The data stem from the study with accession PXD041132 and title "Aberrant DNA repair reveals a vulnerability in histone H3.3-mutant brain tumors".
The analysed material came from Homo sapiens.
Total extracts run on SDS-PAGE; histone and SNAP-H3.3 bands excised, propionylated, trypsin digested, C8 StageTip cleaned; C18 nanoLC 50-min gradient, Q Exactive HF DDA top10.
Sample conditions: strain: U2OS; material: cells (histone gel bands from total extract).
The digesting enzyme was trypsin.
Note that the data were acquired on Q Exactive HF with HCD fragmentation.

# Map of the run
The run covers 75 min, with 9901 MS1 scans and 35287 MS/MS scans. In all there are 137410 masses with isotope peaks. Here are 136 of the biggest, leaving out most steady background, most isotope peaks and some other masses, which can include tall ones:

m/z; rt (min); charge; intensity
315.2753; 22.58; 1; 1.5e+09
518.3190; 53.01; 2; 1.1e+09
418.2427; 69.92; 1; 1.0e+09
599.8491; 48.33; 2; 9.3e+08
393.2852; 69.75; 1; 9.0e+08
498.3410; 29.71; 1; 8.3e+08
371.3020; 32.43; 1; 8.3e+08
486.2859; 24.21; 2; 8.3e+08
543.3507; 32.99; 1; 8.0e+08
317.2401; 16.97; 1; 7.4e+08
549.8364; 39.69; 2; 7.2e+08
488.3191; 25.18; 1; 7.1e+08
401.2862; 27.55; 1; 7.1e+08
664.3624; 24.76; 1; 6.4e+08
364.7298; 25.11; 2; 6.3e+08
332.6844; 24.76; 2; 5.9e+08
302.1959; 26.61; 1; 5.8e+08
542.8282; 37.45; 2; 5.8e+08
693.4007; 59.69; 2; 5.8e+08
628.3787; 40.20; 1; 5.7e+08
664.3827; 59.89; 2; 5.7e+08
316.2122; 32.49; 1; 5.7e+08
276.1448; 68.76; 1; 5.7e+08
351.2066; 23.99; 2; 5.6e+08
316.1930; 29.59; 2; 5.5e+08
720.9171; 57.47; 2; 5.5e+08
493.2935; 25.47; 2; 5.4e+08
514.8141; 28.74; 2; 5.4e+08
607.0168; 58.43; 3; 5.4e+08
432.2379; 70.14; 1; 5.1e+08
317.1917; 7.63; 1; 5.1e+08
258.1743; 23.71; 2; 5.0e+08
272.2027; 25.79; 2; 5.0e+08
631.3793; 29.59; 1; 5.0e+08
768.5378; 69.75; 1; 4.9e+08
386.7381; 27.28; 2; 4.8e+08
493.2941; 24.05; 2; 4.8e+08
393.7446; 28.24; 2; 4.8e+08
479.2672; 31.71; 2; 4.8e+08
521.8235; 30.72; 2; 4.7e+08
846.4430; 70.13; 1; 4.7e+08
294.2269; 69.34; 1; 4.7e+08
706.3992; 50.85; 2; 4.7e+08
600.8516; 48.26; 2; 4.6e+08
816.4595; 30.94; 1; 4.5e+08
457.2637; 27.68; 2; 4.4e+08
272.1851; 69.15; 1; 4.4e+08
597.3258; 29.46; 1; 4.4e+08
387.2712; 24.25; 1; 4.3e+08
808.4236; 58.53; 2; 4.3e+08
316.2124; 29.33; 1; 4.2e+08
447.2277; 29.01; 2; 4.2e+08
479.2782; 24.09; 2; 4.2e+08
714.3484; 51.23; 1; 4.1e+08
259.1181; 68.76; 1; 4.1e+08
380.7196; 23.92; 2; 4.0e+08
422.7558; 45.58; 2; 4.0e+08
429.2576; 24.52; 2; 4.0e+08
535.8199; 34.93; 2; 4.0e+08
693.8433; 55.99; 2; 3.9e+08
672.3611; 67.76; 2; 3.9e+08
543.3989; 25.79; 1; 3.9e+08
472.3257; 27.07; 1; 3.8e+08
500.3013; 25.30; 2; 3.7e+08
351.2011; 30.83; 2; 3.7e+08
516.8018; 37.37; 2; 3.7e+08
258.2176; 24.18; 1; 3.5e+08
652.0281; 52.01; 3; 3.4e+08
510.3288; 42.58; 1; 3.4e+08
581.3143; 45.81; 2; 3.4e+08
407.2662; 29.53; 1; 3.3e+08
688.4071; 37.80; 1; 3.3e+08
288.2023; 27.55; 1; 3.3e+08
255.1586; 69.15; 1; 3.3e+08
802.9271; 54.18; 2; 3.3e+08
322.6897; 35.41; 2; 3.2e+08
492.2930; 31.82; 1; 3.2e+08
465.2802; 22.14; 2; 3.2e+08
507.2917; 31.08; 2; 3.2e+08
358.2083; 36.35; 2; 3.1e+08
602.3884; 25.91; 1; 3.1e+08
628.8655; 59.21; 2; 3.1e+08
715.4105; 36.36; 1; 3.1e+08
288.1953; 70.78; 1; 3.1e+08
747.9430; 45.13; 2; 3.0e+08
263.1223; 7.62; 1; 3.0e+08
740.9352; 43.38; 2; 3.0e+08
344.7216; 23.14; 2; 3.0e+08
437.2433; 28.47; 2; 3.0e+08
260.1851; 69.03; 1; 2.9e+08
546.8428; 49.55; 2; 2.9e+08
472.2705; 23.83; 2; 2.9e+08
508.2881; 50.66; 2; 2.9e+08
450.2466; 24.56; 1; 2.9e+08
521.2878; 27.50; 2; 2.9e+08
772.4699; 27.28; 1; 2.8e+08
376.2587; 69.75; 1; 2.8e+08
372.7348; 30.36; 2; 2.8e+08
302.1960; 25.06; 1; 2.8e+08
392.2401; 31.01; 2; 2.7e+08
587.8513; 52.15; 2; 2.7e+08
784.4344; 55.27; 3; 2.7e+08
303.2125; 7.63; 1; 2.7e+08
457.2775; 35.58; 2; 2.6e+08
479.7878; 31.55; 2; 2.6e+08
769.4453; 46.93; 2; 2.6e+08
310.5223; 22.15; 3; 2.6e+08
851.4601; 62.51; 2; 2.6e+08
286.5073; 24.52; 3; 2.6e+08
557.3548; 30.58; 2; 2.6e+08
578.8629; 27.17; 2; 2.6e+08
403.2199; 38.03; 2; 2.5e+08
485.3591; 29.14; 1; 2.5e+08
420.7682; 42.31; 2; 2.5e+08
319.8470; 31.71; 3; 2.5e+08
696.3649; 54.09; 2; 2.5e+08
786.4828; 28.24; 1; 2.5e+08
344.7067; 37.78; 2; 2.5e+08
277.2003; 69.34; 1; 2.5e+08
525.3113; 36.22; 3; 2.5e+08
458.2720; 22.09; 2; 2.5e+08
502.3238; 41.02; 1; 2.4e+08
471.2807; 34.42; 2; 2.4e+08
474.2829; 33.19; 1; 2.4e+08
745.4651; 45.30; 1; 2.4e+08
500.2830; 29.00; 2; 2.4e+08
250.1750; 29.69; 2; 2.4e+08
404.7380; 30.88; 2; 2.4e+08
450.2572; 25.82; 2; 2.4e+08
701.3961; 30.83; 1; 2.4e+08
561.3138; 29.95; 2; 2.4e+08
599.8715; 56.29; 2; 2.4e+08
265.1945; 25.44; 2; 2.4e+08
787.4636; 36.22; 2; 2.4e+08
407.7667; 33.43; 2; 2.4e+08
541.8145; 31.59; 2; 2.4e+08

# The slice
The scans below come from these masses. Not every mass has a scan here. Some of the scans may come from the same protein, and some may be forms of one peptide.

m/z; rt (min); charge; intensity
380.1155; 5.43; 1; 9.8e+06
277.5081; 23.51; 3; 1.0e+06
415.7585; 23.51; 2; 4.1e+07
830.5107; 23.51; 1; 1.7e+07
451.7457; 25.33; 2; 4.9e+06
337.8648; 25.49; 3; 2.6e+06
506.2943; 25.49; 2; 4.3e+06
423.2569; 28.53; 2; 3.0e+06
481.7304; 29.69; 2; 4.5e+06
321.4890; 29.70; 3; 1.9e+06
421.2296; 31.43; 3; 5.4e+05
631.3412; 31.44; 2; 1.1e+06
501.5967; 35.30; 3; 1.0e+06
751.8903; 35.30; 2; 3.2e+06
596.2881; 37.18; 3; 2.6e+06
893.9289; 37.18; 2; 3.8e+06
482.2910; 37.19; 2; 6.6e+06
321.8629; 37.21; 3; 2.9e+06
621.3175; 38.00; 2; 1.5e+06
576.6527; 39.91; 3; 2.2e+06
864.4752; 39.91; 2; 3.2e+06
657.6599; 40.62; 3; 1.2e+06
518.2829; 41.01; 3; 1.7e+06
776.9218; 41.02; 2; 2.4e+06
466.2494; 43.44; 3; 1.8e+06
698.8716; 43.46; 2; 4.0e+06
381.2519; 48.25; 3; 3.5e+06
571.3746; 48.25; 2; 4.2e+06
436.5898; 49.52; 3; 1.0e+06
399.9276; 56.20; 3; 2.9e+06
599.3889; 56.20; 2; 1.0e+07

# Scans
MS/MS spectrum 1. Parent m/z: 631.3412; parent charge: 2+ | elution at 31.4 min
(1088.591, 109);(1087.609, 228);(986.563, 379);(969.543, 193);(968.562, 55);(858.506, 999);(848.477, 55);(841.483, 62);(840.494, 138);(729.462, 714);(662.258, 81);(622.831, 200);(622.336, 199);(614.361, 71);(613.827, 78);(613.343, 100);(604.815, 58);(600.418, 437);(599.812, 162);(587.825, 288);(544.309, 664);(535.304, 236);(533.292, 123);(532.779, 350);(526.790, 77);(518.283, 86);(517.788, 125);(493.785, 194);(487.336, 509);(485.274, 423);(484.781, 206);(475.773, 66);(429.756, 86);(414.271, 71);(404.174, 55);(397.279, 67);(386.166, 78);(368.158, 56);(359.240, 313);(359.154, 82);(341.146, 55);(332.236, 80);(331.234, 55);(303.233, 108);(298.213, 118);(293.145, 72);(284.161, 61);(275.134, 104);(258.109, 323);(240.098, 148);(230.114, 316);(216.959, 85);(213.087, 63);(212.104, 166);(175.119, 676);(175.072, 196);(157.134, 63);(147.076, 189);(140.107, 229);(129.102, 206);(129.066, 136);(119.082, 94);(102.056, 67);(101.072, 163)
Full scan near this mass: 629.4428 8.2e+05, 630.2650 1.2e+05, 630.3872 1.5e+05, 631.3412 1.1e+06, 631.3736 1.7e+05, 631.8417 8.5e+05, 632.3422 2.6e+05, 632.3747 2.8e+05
Suggested sequence: SSTQEEIKK(prop)R
Conf.: probable, 90%
Identified fragments:
175.119 y1
359.240 y2
487.336 y3
600.418 y4
729.462 y5
858.506 y6
429.756 y6^2
986.563 y7
493.785 y7^2
1087.609 y8
544.309 y8^2
587.825 y9^2
175.072 b2
404.174 b4
662.258 b6
840.494 y6-H2O
841.483 y6-NH3
968.562 y7-H2O
969.543 y7-NH3
484.781 y7-H2O^2
485.274 y7-NH3^2
535.304 y8-H2O^2
258.109 b3-H2O
386.166 b4-H2O
147.076 a2
622.336 parent-H2O^2
622.831 parent-NH3^2
212.104 int. TQ-H2O
230.114 int. TQ
341.146 int. TQE-H2O
359.154 int. TQE
101.072 imm(Q)
102.056 imm(E)

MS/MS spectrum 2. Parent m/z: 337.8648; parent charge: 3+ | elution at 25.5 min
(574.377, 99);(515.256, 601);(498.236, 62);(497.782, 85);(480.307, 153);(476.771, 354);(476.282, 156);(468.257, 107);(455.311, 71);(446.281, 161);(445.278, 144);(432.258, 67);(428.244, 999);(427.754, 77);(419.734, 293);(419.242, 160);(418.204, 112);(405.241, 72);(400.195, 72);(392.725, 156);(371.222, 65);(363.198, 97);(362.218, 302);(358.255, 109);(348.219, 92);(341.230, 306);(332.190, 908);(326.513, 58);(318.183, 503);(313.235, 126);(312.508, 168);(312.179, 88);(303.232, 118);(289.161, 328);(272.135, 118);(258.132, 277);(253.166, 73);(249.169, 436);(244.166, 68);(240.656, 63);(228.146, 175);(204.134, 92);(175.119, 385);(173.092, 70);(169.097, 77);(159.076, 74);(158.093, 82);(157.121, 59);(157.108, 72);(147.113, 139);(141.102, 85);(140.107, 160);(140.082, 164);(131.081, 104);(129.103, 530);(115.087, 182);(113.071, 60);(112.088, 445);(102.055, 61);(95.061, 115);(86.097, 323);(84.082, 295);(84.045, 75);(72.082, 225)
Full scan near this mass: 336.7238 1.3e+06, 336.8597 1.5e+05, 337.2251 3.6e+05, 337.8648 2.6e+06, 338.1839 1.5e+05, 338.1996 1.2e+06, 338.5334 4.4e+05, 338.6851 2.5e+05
Suggested sequence: RAIRPENR
Conf.: secure, 99%
Identified fragments:
175.119 y1
289.161 y2
418.204 y3
515.256 y4
258.132 y4^2
392.725 y6^2
428.244 y7^2
228.146 b2
341.230 b3
249.169 b4^2
362.218 b6^2
419.242 b7^2
157.108 y1-H2O
158.093 y1-NH3
272.135 y2-NH3
400.195 y3-H2O
498.236 y4-NH3
419.734 y7-NH3^2
480.307 b4-NH3
240.656 b4-NH3^2
313.235 a3
332.190 parent-NH3^3
84.045 imm(E-H2O)
86.097 imm(L/I)
102.055 imm(E)
112.088 imm(R-NH3)

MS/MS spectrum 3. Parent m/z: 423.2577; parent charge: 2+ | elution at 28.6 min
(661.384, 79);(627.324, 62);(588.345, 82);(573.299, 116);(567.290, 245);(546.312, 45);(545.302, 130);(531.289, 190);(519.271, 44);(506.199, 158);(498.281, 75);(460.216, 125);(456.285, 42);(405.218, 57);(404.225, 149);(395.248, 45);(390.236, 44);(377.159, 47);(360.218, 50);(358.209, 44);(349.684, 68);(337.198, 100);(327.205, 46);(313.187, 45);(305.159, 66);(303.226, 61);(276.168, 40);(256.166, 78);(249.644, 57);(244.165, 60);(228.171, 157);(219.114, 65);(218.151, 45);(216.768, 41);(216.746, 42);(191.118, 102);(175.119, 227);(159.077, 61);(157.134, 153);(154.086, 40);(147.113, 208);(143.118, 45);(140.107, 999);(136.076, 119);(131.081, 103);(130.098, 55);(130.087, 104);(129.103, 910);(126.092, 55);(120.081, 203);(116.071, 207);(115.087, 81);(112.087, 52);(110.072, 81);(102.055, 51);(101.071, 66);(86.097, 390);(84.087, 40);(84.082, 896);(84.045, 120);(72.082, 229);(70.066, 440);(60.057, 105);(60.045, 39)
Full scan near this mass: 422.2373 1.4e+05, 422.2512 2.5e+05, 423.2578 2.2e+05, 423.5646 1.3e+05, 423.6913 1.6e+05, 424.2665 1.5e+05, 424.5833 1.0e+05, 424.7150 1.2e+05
Suggested sequence: K(prop)SK(prop)TAAK
Conf.: uncertain, 40%
Identified fragments:
147.113 y1
218.151 y2
390.236 y4
661.384 y6
456.285 b3
129.103 y1-H2O
130.087 y1-NH3
157.134 a1
244.165 a2
60.045 imm(S)
84.082 imm(K-NH3)

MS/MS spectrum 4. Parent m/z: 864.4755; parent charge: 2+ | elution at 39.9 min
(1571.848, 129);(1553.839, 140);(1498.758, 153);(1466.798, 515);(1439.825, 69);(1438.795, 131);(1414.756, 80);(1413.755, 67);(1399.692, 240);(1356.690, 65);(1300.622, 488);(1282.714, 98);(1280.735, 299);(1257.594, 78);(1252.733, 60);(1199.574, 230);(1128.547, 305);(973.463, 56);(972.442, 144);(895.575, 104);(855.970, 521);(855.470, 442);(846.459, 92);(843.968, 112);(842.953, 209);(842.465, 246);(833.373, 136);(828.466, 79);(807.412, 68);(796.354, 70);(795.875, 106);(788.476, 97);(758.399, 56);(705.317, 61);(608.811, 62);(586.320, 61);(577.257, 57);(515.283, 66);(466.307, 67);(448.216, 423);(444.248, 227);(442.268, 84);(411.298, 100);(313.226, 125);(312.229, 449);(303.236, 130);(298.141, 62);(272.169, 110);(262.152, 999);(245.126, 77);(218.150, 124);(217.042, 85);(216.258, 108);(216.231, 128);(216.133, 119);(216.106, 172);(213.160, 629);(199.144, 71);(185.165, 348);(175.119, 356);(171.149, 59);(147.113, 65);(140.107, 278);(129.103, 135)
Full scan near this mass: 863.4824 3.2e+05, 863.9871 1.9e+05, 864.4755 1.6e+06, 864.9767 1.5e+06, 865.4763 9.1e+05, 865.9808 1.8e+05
Suggested sequence: IVVVTAGVRQQEGESR
Conf.: secure, 99%
Identified fragments:
175.119 y1
262.152 y2
448.216 y4
577.257 y5
705.317 y6
833.373 y7
608.811 y11^2
758.399 y14^2
213.160 b2
312.229 b3
411.298 b4
895.575 b9
1280.735 b12
1466.798 b14
1553.839 b15
245.126 y2-NH3
1128.547 y10-NH3
1199.574 y11-NH3
1300.622 y12-NH3
1399.692 y13-NH3
1498.758 y14-NH3
185.165 a2
1252.733 a12
1438.795 a14
855.470 parent-H2O^2
855.970 parent-NH3^2
171.149 int. VV-CO
199.144 int. VV

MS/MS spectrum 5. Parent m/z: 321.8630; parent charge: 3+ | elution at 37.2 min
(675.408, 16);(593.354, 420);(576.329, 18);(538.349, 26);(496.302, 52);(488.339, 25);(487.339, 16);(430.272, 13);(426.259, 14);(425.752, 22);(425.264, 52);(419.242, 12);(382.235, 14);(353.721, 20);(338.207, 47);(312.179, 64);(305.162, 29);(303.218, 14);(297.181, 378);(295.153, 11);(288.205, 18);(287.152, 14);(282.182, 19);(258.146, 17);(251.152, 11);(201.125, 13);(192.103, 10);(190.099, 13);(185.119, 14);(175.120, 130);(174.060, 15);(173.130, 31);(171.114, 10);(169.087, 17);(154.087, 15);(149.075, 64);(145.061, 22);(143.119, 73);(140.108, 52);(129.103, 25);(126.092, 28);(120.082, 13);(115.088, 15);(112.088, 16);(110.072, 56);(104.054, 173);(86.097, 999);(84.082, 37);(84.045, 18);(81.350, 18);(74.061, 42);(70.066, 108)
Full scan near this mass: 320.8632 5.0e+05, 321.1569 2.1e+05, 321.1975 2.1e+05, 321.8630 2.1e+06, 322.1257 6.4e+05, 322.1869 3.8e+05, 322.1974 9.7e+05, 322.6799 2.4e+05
Suggested sequence: LSGLPK(prop)HR
Conf.: probable, 90%
Identified fragments:
175.120 y1
312.179 y2
496.302 y3
593.354 y4
297.181 y4^2
353.721 y5^2
382.235 y6^2
425.752 y7^2
201.125 b2
258.146 b3
295.153 y2-NH3
576.329 y4-NH3
173.130 a2
143.119 int. GL-CO
145.061 int. SG
171.114 int. GL
282.182 int. PK(prop)
419.242 int. PK(prop)H
70.066 imm(P)
86.097 imm(L/I)
110.072 imm(H)
112.088 imm(R-NH3)

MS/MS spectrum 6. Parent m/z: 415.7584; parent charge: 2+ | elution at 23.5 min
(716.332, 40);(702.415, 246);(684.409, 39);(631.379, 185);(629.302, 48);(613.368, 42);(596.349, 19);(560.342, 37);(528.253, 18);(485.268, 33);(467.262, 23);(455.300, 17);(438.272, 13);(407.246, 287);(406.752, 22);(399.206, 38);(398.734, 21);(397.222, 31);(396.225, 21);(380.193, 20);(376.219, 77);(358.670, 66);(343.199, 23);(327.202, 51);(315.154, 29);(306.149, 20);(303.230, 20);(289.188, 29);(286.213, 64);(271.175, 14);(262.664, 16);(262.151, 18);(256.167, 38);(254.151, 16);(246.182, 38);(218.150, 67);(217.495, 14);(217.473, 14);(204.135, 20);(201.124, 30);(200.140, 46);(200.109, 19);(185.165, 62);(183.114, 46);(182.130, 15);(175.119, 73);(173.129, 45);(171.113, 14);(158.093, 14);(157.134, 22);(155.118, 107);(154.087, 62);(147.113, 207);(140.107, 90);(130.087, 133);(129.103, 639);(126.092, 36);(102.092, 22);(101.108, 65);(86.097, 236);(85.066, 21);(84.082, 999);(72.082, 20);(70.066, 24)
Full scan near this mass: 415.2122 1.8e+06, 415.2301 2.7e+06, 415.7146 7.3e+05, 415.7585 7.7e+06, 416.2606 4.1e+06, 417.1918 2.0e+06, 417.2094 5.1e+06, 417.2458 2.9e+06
Suggested sequence: KAALTQAK
Conf.: secure, 98%
Identified fragments:
147.113 y1
218.150 y2
560.342 y5
631.379 y6
702.415 y7
200.140 b2
271.175 b3
613.368 b6
684.409 b7
129.103 y1-H2O
130.087 y1-NH3
201.124 y2-NH3
343.199 y7-NH3^2
182.130 b2-H2O
183.114 b2-NH3
254.151 b3-NH3
101.108 a1
406.752 parent-H2O^2
407.246 parent-NH3^2
256.167 int. AAL
84.082 imm(K-NH3)
86.097 imm(L/I)

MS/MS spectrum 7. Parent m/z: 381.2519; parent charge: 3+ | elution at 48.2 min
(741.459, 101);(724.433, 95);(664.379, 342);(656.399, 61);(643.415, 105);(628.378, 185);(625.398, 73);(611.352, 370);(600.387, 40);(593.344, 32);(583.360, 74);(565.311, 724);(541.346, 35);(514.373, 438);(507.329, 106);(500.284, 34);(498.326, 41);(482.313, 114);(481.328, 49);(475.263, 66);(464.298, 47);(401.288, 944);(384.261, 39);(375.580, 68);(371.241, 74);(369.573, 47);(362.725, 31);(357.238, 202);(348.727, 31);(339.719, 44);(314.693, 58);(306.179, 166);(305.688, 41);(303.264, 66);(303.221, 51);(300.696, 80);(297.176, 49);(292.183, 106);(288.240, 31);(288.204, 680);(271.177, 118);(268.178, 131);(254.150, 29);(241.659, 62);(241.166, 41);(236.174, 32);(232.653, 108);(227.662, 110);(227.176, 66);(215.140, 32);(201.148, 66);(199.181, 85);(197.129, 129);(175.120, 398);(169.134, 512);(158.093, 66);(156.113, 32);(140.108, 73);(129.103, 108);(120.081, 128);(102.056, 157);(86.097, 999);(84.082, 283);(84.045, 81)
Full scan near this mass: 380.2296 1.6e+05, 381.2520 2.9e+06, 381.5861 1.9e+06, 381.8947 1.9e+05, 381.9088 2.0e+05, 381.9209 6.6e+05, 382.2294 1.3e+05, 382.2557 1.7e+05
Suggested sequence: KRLTELLLR
Conf.: secure, 99%
Identified fragments:
175.120 y1
288.204 y2
401.288 y3
201.148 y3^2
514.373 y4
643.415 y5
507.329 y8^2
628.378 b5
314.693 b5^2
741.459 b6
158.093 y1-NH3
271.177 y2-NH3
384.261 y3-NH3
498.326 y8-H2O^2
268.178 b2-NH3
481.328 b4-H2O
482.313 b4-NH3
241.166 b4-H2O^2
241.659 b4-NH3^2
611.352 b5-NH3
305.688 b5-H2O^2
306.179 b5-NH3^2
724.433 b6-NH3
362.725 b6-NH3^2
600.387 a5
375.580 parent-NH3^3
197.129 int. LT-H2O
199.181 int. LL-CO
215.140 int. LT
227.176 int. LL
371.241 int. RLT
500.284 int. RLTE
84.045 imm(E-H2O)
84.082 imm(K-NH3)
86.097 imm(L/I)
102.056 imm(E)

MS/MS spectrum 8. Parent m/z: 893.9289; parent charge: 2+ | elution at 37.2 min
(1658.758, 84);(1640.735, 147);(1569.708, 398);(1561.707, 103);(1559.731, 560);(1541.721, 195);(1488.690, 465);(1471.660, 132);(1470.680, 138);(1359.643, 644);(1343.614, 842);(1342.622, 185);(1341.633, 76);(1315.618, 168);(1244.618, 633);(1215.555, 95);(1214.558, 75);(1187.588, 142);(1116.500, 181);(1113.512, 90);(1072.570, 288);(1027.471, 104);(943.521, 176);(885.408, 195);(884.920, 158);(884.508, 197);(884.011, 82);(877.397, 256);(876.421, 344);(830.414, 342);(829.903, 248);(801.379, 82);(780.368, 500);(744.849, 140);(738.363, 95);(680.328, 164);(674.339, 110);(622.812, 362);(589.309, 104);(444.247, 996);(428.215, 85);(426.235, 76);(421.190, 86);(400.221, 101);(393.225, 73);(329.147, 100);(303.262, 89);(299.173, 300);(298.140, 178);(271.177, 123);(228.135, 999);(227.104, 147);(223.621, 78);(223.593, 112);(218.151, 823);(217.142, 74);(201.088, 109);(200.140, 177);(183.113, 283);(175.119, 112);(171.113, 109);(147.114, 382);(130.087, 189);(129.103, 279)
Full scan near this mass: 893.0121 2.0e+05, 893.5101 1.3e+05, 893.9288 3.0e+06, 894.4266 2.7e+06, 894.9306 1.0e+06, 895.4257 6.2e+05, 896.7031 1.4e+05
Suggested sequence: GAVAEDGDELRTEPEAK
Conf.: secure, 99%
Identified fragments:
147.114 y1
218.151 y2
444.247 y4
674.339 y6
943.521 y8
1072.570 y9
1187.588 y10
1244.618 y11
622.812 y11^2
1359.643 y12
680.328 y12^2
1488.690 y13
744.849 y13^2
1559.731 y14
780.368 y14^2
829.903 y15^2
228.135 b3
299.173 b4
428.215 b5
1113.512 b11
1214.558 b12
1343.614 b13
1569.708 b15
1640.735 b16
129.103 y1-H2O
130.087 y1-NH3
426.235 y4-H2O
1341.633 y12-H2O
1342.622 y12-NH3
1470.680 y13-H2O
1471.660 y13-NH3
1541.721 y14-H2O
200.140 a3
271.177 a4
400.221 a5
1315.618 a13
884.920 parent-H2O^2
885.408 parent-NH3^2
171.113 int. AV
201.088 int. AE
227.104 int. EP
298.140 int. PEA
1215.555 b12 iso1

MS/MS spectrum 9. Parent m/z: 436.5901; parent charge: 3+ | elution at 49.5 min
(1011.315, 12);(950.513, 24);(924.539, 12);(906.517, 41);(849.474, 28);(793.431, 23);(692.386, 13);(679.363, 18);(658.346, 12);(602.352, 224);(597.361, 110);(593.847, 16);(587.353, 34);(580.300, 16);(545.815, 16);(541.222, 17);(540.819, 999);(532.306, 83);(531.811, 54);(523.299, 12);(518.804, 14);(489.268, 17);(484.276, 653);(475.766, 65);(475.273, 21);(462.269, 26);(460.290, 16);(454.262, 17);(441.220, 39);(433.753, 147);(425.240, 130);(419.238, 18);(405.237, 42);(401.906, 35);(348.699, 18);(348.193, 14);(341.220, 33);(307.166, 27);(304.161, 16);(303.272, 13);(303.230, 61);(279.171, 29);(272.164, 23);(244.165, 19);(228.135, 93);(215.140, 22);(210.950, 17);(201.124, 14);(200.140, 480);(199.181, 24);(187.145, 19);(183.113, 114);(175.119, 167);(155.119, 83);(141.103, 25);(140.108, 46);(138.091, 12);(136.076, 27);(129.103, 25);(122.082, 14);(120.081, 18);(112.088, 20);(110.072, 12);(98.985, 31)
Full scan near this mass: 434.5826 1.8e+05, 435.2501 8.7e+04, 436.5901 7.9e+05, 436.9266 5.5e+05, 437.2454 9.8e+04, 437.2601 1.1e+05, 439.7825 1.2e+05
Suggested sequence: NLLTGLVRHER
Conf.: secure, 99%
Identified fragments:
175.119 y1
304.161 y2
441.220 y3
348.699 y5^2
405.237 y6^2
433.753 y7^2
484.276 y8^2
540.819 y9^2
597.361 y10^2
228.135 b2
341.220 b3
580.300 y4-NH3
679.363 y5-NH3
849.474 y7-NH3
950.513 y8-NH3
475.273 y8-H2O^2
475.766 y8-NH3^2
531.811 y9-H2O^2
532.306 y9-NH3^2
425.240 b4-NH3
200.140 a2
187.145 int. LT-CO
215.140 int. LT
110.072 imm(H)
112.088 imm(R-NH3)

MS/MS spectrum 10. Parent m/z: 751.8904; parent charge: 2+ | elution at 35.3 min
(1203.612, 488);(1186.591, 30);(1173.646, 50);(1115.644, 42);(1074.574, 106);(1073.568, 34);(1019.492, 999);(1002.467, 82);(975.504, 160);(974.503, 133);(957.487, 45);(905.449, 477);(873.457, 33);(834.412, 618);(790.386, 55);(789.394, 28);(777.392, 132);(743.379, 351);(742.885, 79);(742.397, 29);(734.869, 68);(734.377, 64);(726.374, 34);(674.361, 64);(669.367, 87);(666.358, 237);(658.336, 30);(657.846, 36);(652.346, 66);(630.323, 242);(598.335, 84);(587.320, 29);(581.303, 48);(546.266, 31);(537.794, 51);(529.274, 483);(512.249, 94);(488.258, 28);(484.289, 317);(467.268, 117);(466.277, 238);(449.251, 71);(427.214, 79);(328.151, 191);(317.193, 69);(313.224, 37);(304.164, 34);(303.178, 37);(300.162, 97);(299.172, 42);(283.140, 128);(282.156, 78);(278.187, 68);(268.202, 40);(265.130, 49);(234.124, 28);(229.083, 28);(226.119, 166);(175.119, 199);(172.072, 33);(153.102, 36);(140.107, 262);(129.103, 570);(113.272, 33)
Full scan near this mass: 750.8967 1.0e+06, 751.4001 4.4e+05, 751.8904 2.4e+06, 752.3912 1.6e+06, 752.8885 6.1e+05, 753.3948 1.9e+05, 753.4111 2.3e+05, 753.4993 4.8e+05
Suggested sequence: GNKK(prop)NAGFTPQER
Conf.: probable, 90%
Identified fragments:
175.119 y1
304.164 y2
529.274 y4
630.323 y5
777.392 y6
834.412 y7
905.449 y8
1019.492 y9
1203.612 y10
666.358 y11^2
172.072 b2
484.289 b4
598.335 b5
669.367 b6
873.457 b8
974.503 b9
512.249 y4-NH3
1002.467 y9-NH3
1186.591 y10-NH3
657.846 y11-NH3^2
282.156 b3-H2O
283.140 b3-NH3
466.277 b4-H2O
581.303 b5-NH3
652.346 b6-NH3
957.487 b9-NH3
742.885 parent-H2O^2
743.379 parent-NH3^2
226.119 int. PQ
299.172 int. K(prop)N
313.224 int. KK(prop)
975.504 b9 iso1

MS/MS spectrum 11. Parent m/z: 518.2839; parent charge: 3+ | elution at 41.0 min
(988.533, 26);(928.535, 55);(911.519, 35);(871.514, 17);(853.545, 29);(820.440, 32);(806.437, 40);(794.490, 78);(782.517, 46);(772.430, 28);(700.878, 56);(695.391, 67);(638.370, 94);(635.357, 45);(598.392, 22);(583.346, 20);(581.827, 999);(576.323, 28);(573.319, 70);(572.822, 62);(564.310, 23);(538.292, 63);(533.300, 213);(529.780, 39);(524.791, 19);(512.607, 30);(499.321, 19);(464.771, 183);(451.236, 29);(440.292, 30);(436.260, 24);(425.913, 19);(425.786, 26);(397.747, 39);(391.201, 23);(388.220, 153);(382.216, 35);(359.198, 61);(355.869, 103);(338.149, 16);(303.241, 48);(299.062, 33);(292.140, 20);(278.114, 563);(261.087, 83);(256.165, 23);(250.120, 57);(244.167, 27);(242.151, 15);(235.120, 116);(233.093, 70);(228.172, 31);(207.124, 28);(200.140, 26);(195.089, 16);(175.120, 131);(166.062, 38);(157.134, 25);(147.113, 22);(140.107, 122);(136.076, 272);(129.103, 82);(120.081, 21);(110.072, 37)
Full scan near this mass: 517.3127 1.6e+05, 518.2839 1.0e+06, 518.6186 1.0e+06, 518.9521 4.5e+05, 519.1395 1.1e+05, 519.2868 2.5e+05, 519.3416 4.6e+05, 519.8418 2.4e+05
Suggested sequence: YNIPHGPVVGSTRR
Conf.: secure, 99%
Identified fragments:
175.120 y1
576.323 y5
871.514 y8
436.260 y8^2
928.535 y9
464.771 y9^2
533.300 y10^2
581.827 y11^2
388.220 y11^3
638.370 y12^2
425.913 y12^3
695.391 y13^2
278.114 b2
391.201 b3
524.791 y10-NH3^2
572.822 y11-H2O^2
573.319 y11-NH3^2
261.087 b2-NH3
250.120 a2
512.607 parent-NH3^3
195.089 int. HG
207.124 int. PH-CO
235.120 int. PH
256.165 int. VVG
292.140 int. PHG
110.072 imm(H)
136.076 imm(Y)

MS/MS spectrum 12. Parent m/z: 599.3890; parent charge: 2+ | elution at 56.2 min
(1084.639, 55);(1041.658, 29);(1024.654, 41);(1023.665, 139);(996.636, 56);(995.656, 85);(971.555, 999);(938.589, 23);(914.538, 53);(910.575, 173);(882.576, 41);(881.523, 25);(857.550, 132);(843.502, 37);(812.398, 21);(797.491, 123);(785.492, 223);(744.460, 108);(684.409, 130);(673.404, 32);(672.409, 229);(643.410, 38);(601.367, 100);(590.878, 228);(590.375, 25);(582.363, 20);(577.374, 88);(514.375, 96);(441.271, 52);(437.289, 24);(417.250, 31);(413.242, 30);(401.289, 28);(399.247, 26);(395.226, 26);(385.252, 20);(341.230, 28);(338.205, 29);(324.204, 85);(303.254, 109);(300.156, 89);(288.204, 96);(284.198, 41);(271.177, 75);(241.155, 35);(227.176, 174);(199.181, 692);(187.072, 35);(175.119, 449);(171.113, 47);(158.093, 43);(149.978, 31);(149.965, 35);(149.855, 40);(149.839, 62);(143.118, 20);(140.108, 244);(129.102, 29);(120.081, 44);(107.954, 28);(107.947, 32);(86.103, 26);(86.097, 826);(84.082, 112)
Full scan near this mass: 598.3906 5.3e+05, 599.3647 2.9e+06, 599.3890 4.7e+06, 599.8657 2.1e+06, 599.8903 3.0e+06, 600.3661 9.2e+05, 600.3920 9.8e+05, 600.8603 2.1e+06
Against scan 7, this peptide measures about 56.03 Da heavier. Shared peaks include scan 7's y1, y2, y3, y4 and y5. Shifted by that mass: scan 7's b5 to 684.409, b6 to 797.491.
Suggested sequence: K(prop)RLTELLLR
Conf.: probable, 85%
Identified fragments:
175.119 y1
288.204 y2
401.289 y3
514.375 y4
643.410 y5
744.460 y6
857.550 y7
341.230 b2
684.409 b5
797.491 b6
399.247 b6^2
910.575 b7
1023.665 b8
158.093 y1-NH3
271.177 y2-NH3
324.204 b2-NH3
437.289 b3-NH3
882.576 a7
590.878 parent-NH3^2
199.181 int. LL-CO
227.176 int. LL
86.097 imm(L/I)

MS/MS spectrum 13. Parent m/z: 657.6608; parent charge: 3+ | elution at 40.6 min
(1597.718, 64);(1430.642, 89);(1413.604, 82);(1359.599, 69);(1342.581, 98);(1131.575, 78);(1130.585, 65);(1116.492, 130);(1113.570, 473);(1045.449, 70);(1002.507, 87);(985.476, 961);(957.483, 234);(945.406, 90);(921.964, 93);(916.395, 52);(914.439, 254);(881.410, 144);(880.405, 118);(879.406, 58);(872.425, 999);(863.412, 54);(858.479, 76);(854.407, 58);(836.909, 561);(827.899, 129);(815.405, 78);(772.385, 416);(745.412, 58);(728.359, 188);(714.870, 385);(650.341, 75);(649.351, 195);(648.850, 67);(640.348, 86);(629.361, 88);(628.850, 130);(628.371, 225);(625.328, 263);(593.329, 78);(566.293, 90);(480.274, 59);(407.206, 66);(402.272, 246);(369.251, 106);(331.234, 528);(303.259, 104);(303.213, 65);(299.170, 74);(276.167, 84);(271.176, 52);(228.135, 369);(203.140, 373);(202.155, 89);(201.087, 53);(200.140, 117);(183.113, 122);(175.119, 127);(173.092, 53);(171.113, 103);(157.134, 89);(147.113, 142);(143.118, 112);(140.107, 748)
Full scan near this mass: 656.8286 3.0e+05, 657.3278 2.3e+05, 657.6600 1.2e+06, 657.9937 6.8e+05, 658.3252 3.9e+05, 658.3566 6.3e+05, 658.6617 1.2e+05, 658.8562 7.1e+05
Relative to scan 8, the neutral mass is about 184.12 Da heavier. The peaks in common include that scan's b3, b4 and y1. Moved by the same mass, divided by the ion's charge: scan 8's y2 to 402.272 (y3 here), y4 to 628.371 (y5 here), y11^2 to 714.870 (y12^2 here), y12^2 to 772.385 (y13^2 here), y13^2 to 836.909 (y14^2 here).
Suggested sequence: GAVAEDGDELRTEPEAK(prop)K
Conf.: uncertain, 50%
Other candidates: GAVAEDGDELRTEPEAKK(prop) (outside chance, 35%)
Identified fragments (best match):
147.113 y1
331.234 y2
402.272 y3
628.371 y5
628.850 y10^2
714.870 y12^2
772.385 y13^2
836.909 y14^2
872.425 y15^2
921.964 y16^2
957.483 y17^2
228.135 b3
299.170 b4
827.899 y14-H2O^2
863.412 y15-H2O^2
200.140 a3
271.176 a4
143.118 int. AV-CO
171.113 int. AV
173.092 int. AE-CO
201.087 int. AE

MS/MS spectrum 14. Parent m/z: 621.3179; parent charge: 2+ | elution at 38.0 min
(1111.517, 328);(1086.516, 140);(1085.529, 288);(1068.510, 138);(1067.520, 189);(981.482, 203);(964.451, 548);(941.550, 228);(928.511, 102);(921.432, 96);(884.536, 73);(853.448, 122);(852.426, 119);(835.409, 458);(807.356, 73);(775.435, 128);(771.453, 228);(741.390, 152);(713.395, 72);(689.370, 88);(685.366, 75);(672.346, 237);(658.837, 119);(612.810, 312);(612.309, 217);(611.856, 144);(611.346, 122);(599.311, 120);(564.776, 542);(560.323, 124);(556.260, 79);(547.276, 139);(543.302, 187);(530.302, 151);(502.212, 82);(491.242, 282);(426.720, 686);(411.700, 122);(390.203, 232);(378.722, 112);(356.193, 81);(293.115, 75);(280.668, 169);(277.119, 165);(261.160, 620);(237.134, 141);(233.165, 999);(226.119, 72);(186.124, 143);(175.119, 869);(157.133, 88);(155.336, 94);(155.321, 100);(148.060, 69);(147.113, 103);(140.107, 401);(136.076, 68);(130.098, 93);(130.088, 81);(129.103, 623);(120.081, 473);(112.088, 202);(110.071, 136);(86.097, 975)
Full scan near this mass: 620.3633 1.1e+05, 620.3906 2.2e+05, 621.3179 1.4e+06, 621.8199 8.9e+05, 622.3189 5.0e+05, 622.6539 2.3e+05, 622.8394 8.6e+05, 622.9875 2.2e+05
Suggested sequence: IFEYETQRR
Conf.: secure, 99%
Identified fragments:
175.119 y1
560.323 y4
280.668 y4^2
689.370 y5
852.426 y6
426.720 y6^2
981.482 y7
491.242 y7^2
564.776 y8^2
261.160 b2
390.203 b3
1067.520 b8
543.302 y4-NH3
672.346 y5-NH3
835.409 y6-NH3
964.451 y7-NH3
1111.517 y8-NH3
556.260 y8-NH3^2
233.165 a2
612.309 parent-H2O^2
612.810 parent-NH3^2
277.119 int. FE
293.115 int. EY
86.097 imm(L/I)
112.088 imm(R-NH3)
120.081 imm(F)
136.076 imm(Y)

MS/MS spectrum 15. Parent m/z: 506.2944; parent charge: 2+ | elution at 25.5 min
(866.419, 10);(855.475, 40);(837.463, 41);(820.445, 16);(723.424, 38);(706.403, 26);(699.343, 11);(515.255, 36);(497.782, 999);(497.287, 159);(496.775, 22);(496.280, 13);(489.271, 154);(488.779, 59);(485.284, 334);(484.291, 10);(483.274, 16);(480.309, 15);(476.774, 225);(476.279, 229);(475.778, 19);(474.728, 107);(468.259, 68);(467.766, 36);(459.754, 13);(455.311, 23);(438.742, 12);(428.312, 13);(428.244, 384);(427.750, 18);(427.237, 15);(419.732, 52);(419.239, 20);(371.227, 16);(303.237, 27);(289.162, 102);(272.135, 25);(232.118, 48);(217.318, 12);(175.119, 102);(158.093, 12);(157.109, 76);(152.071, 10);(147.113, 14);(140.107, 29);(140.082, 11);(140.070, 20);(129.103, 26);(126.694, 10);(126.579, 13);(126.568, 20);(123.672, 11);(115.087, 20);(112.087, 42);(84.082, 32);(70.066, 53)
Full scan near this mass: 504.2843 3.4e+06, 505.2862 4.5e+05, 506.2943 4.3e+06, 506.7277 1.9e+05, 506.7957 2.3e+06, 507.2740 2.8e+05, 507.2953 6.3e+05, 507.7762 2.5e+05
The same neutral mass as scan 2, at another charge and at about the same time. Recurring here: that scan's b7^2, y1, y2, y4 and y7^2.
Suggested sequence: RAIRPENR
Conf.: probable, 95%
Identified fragments:
175.119 y1
289.162 y2
515.255 y4
855.475 y7
428.244 y7^2
723.424 b6
837.463 b7
419.239 b7^2
157.109 y1-H2O
158.093 y1-NH3
272.135 y2-NH3
419.732 y7-NH3^2
480.309 b4-NH3
706.403 b6-NH3
820.445 b7-NH3
497.287 parent-H2O^2
497.782 parent-NH3^2
70.066 imm(P)
112.087 imm(R-NH3)

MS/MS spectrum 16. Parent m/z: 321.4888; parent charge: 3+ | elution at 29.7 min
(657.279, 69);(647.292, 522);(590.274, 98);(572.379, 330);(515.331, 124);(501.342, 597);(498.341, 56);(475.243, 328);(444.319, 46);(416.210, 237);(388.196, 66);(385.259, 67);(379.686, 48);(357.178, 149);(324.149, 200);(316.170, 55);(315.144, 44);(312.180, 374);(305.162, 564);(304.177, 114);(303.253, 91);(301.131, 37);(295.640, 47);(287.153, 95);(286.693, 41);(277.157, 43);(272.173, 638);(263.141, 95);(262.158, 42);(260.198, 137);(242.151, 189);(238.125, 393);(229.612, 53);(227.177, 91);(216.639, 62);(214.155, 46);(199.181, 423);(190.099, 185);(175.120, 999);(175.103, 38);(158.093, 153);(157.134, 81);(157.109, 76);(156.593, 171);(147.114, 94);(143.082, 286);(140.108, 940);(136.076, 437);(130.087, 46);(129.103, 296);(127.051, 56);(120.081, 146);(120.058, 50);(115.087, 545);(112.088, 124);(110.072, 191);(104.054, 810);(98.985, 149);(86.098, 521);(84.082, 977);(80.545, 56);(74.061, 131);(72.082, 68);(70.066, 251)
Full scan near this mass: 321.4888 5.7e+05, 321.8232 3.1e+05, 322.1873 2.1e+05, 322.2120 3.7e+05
Suggested sequence: MK(prop)GDYHR
Conf.: probable, 90%
Identified fragments:
175.120 y1
312.180 y2
156.593 y2^2
475.243 y3
238.125 y3^2
590.274 y4
295.640 y4^2
647.292 y5
324.149 y5^2
416.210 y6^2
316.170 b2
157.109 y1-H2O
158.093 y1-NH3
229.612 y3-NH3^2
315.144 y5-H2O^2
357.178 int. K(prop)GD
104.054 imm(M)
110.072 imm(H)
112.088 imm(R-NH3)
136.076 imm(Y)

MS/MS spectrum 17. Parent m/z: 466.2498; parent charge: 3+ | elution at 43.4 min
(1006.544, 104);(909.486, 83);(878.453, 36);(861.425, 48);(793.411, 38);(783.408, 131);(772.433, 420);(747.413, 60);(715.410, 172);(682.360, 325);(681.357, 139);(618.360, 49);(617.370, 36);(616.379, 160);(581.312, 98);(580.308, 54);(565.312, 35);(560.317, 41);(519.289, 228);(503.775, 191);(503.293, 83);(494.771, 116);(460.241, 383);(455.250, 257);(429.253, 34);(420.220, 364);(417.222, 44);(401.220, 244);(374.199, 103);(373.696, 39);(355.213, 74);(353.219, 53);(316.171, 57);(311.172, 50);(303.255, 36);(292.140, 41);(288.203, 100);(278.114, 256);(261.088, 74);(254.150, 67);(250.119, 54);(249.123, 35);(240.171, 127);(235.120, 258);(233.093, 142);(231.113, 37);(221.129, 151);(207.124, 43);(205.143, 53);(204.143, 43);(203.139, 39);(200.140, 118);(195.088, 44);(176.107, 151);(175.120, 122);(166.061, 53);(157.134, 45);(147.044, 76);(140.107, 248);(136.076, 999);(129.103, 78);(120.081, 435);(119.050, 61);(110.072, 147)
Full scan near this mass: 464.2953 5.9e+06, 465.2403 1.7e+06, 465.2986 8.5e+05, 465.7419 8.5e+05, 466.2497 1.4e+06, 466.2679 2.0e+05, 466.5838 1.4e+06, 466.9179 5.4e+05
Compared with scan 11, the neutral mass is about 156.10 Da lighter. Shared peaks include that scan's b2 and y1. Shifted by that mass, divided by the ion's charge: scan 11's y5 to 420.220 (y4 here), y8 to 715.410 (y7 here), y9 to 772.433 (y8 here), y10^2 to 455.250 (y9^2 here), y11^2 to 503.775 (y10^2 here).
Suggested sequence: YNIPHGPVVGSTR
Conf.: secure, 99%
Identified fragments:
175.120 y1
420.220 y4
519.289 y5
618.360 y6
715.410 y7
772.433 y8
909.486 y9
455.250 y9^2
1006.544 y10
503.775 y10^2
560.317 y11^2
278.114 b2
878.453 b8
494.771 y10-H2O^2
261.088 b2-NH3
861.425 b8-NH3
250.119 a2
460.241 parent-H2O^3
195.088 int. HG
207.124 int. PH-CO
235.120 int. PH
254.150 int. GPV
292.140 int. PHG
353.219 int. GPVV
110.072 imm(H)
136.076 imm(Y)

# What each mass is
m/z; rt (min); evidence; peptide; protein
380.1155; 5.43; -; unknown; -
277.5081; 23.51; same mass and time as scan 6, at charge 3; KAALTQAK; RBM17
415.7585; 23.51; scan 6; KAALTQAK; RBM17
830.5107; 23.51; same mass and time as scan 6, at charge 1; KAALTQAK; RBM17
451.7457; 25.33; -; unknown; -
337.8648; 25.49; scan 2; RAIRPENR; EMD
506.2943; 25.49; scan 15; RAIRPENR; EMD
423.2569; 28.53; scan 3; K(prop)SK(prop)TAAK (only a guess); APEX1, if the peptide is right
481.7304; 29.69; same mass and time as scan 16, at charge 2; MK(prop)GDYHR; YWHAE
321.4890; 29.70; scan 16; MK(prop)GDYHR; YWHAE
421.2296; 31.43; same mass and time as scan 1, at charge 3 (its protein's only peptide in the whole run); SSTQEEIKK(prop)R; CFL2 (rests on one peptide)
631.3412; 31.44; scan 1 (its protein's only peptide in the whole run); SSTQEEIKK(prop)R; CFL2 (rests on one peptide)
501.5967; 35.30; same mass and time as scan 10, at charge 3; GNKK(prop)NAGFTPQER; APEX1
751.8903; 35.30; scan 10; GNKK(prop)NAGFTPQER; APEX1
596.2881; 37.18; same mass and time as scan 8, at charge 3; GAVAEDGDELRTEPEAK; APEX1
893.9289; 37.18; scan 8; GAVAEDGDELRTEPEAK; APEX1
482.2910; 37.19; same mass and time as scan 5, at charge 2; LSGLPK(prop)HR; LDHB
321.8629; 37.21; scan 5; LSGLPK(prop)HR; LDHB
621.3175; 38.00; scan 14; IFEYETQRR; EMD
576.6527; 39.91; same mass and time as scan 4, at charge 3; IVVVTAGVRQQEGESR; LDHB
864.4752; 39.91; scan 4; IVVVTAGVRQQEGESR; LDHB
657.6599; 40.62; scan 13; GAVAEDGDELRTEPEAK(prop)K (site uncertain); APEX1
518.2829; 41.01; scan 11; YNIPHGPVVGSTRR; EMD
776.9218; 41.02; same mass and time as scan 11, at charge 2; YNIPHGPVVGSTRR; EMD
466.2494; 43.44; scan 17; YNIPHGPVVGSTR; EMD
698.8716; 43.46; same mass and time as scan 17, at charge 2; YNIPHGPVVGSTR; EMD
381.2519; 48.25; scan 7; KRLTELLLR; FDXR
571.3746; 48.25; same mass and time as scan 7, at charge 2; KRLTELLLR; FDXR
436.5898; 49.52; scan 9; NLLTGLVRHER; MRPL17
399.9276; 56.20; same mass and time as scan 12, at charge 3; K(prop)RLTELLLR; FDXR
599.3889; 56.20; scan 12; K(prop)RLTELLLR; FDXR

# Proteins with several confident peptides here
- Scans 2, 11, 14, 15 and 17: 4 peptides of Emerin (EMD, P50402). These scans cover residues 19-32, 38-46 and 204-211 of its 254 residues.
- Scans 4 and 5: 2 peptides of L-lactate dehydrogenase B chain (LDHB, P07195). These scans cover residues 92-107 and 151-158 of its 334 residues.
- Scans 8, 10 and 13: 3 peptides of DNA repair nuclease/redox regulator APEX1 (APEX1, P27695). These scans cover residues 8-25 and 225-237 of its 318 residues. Scan 3 may belong here too.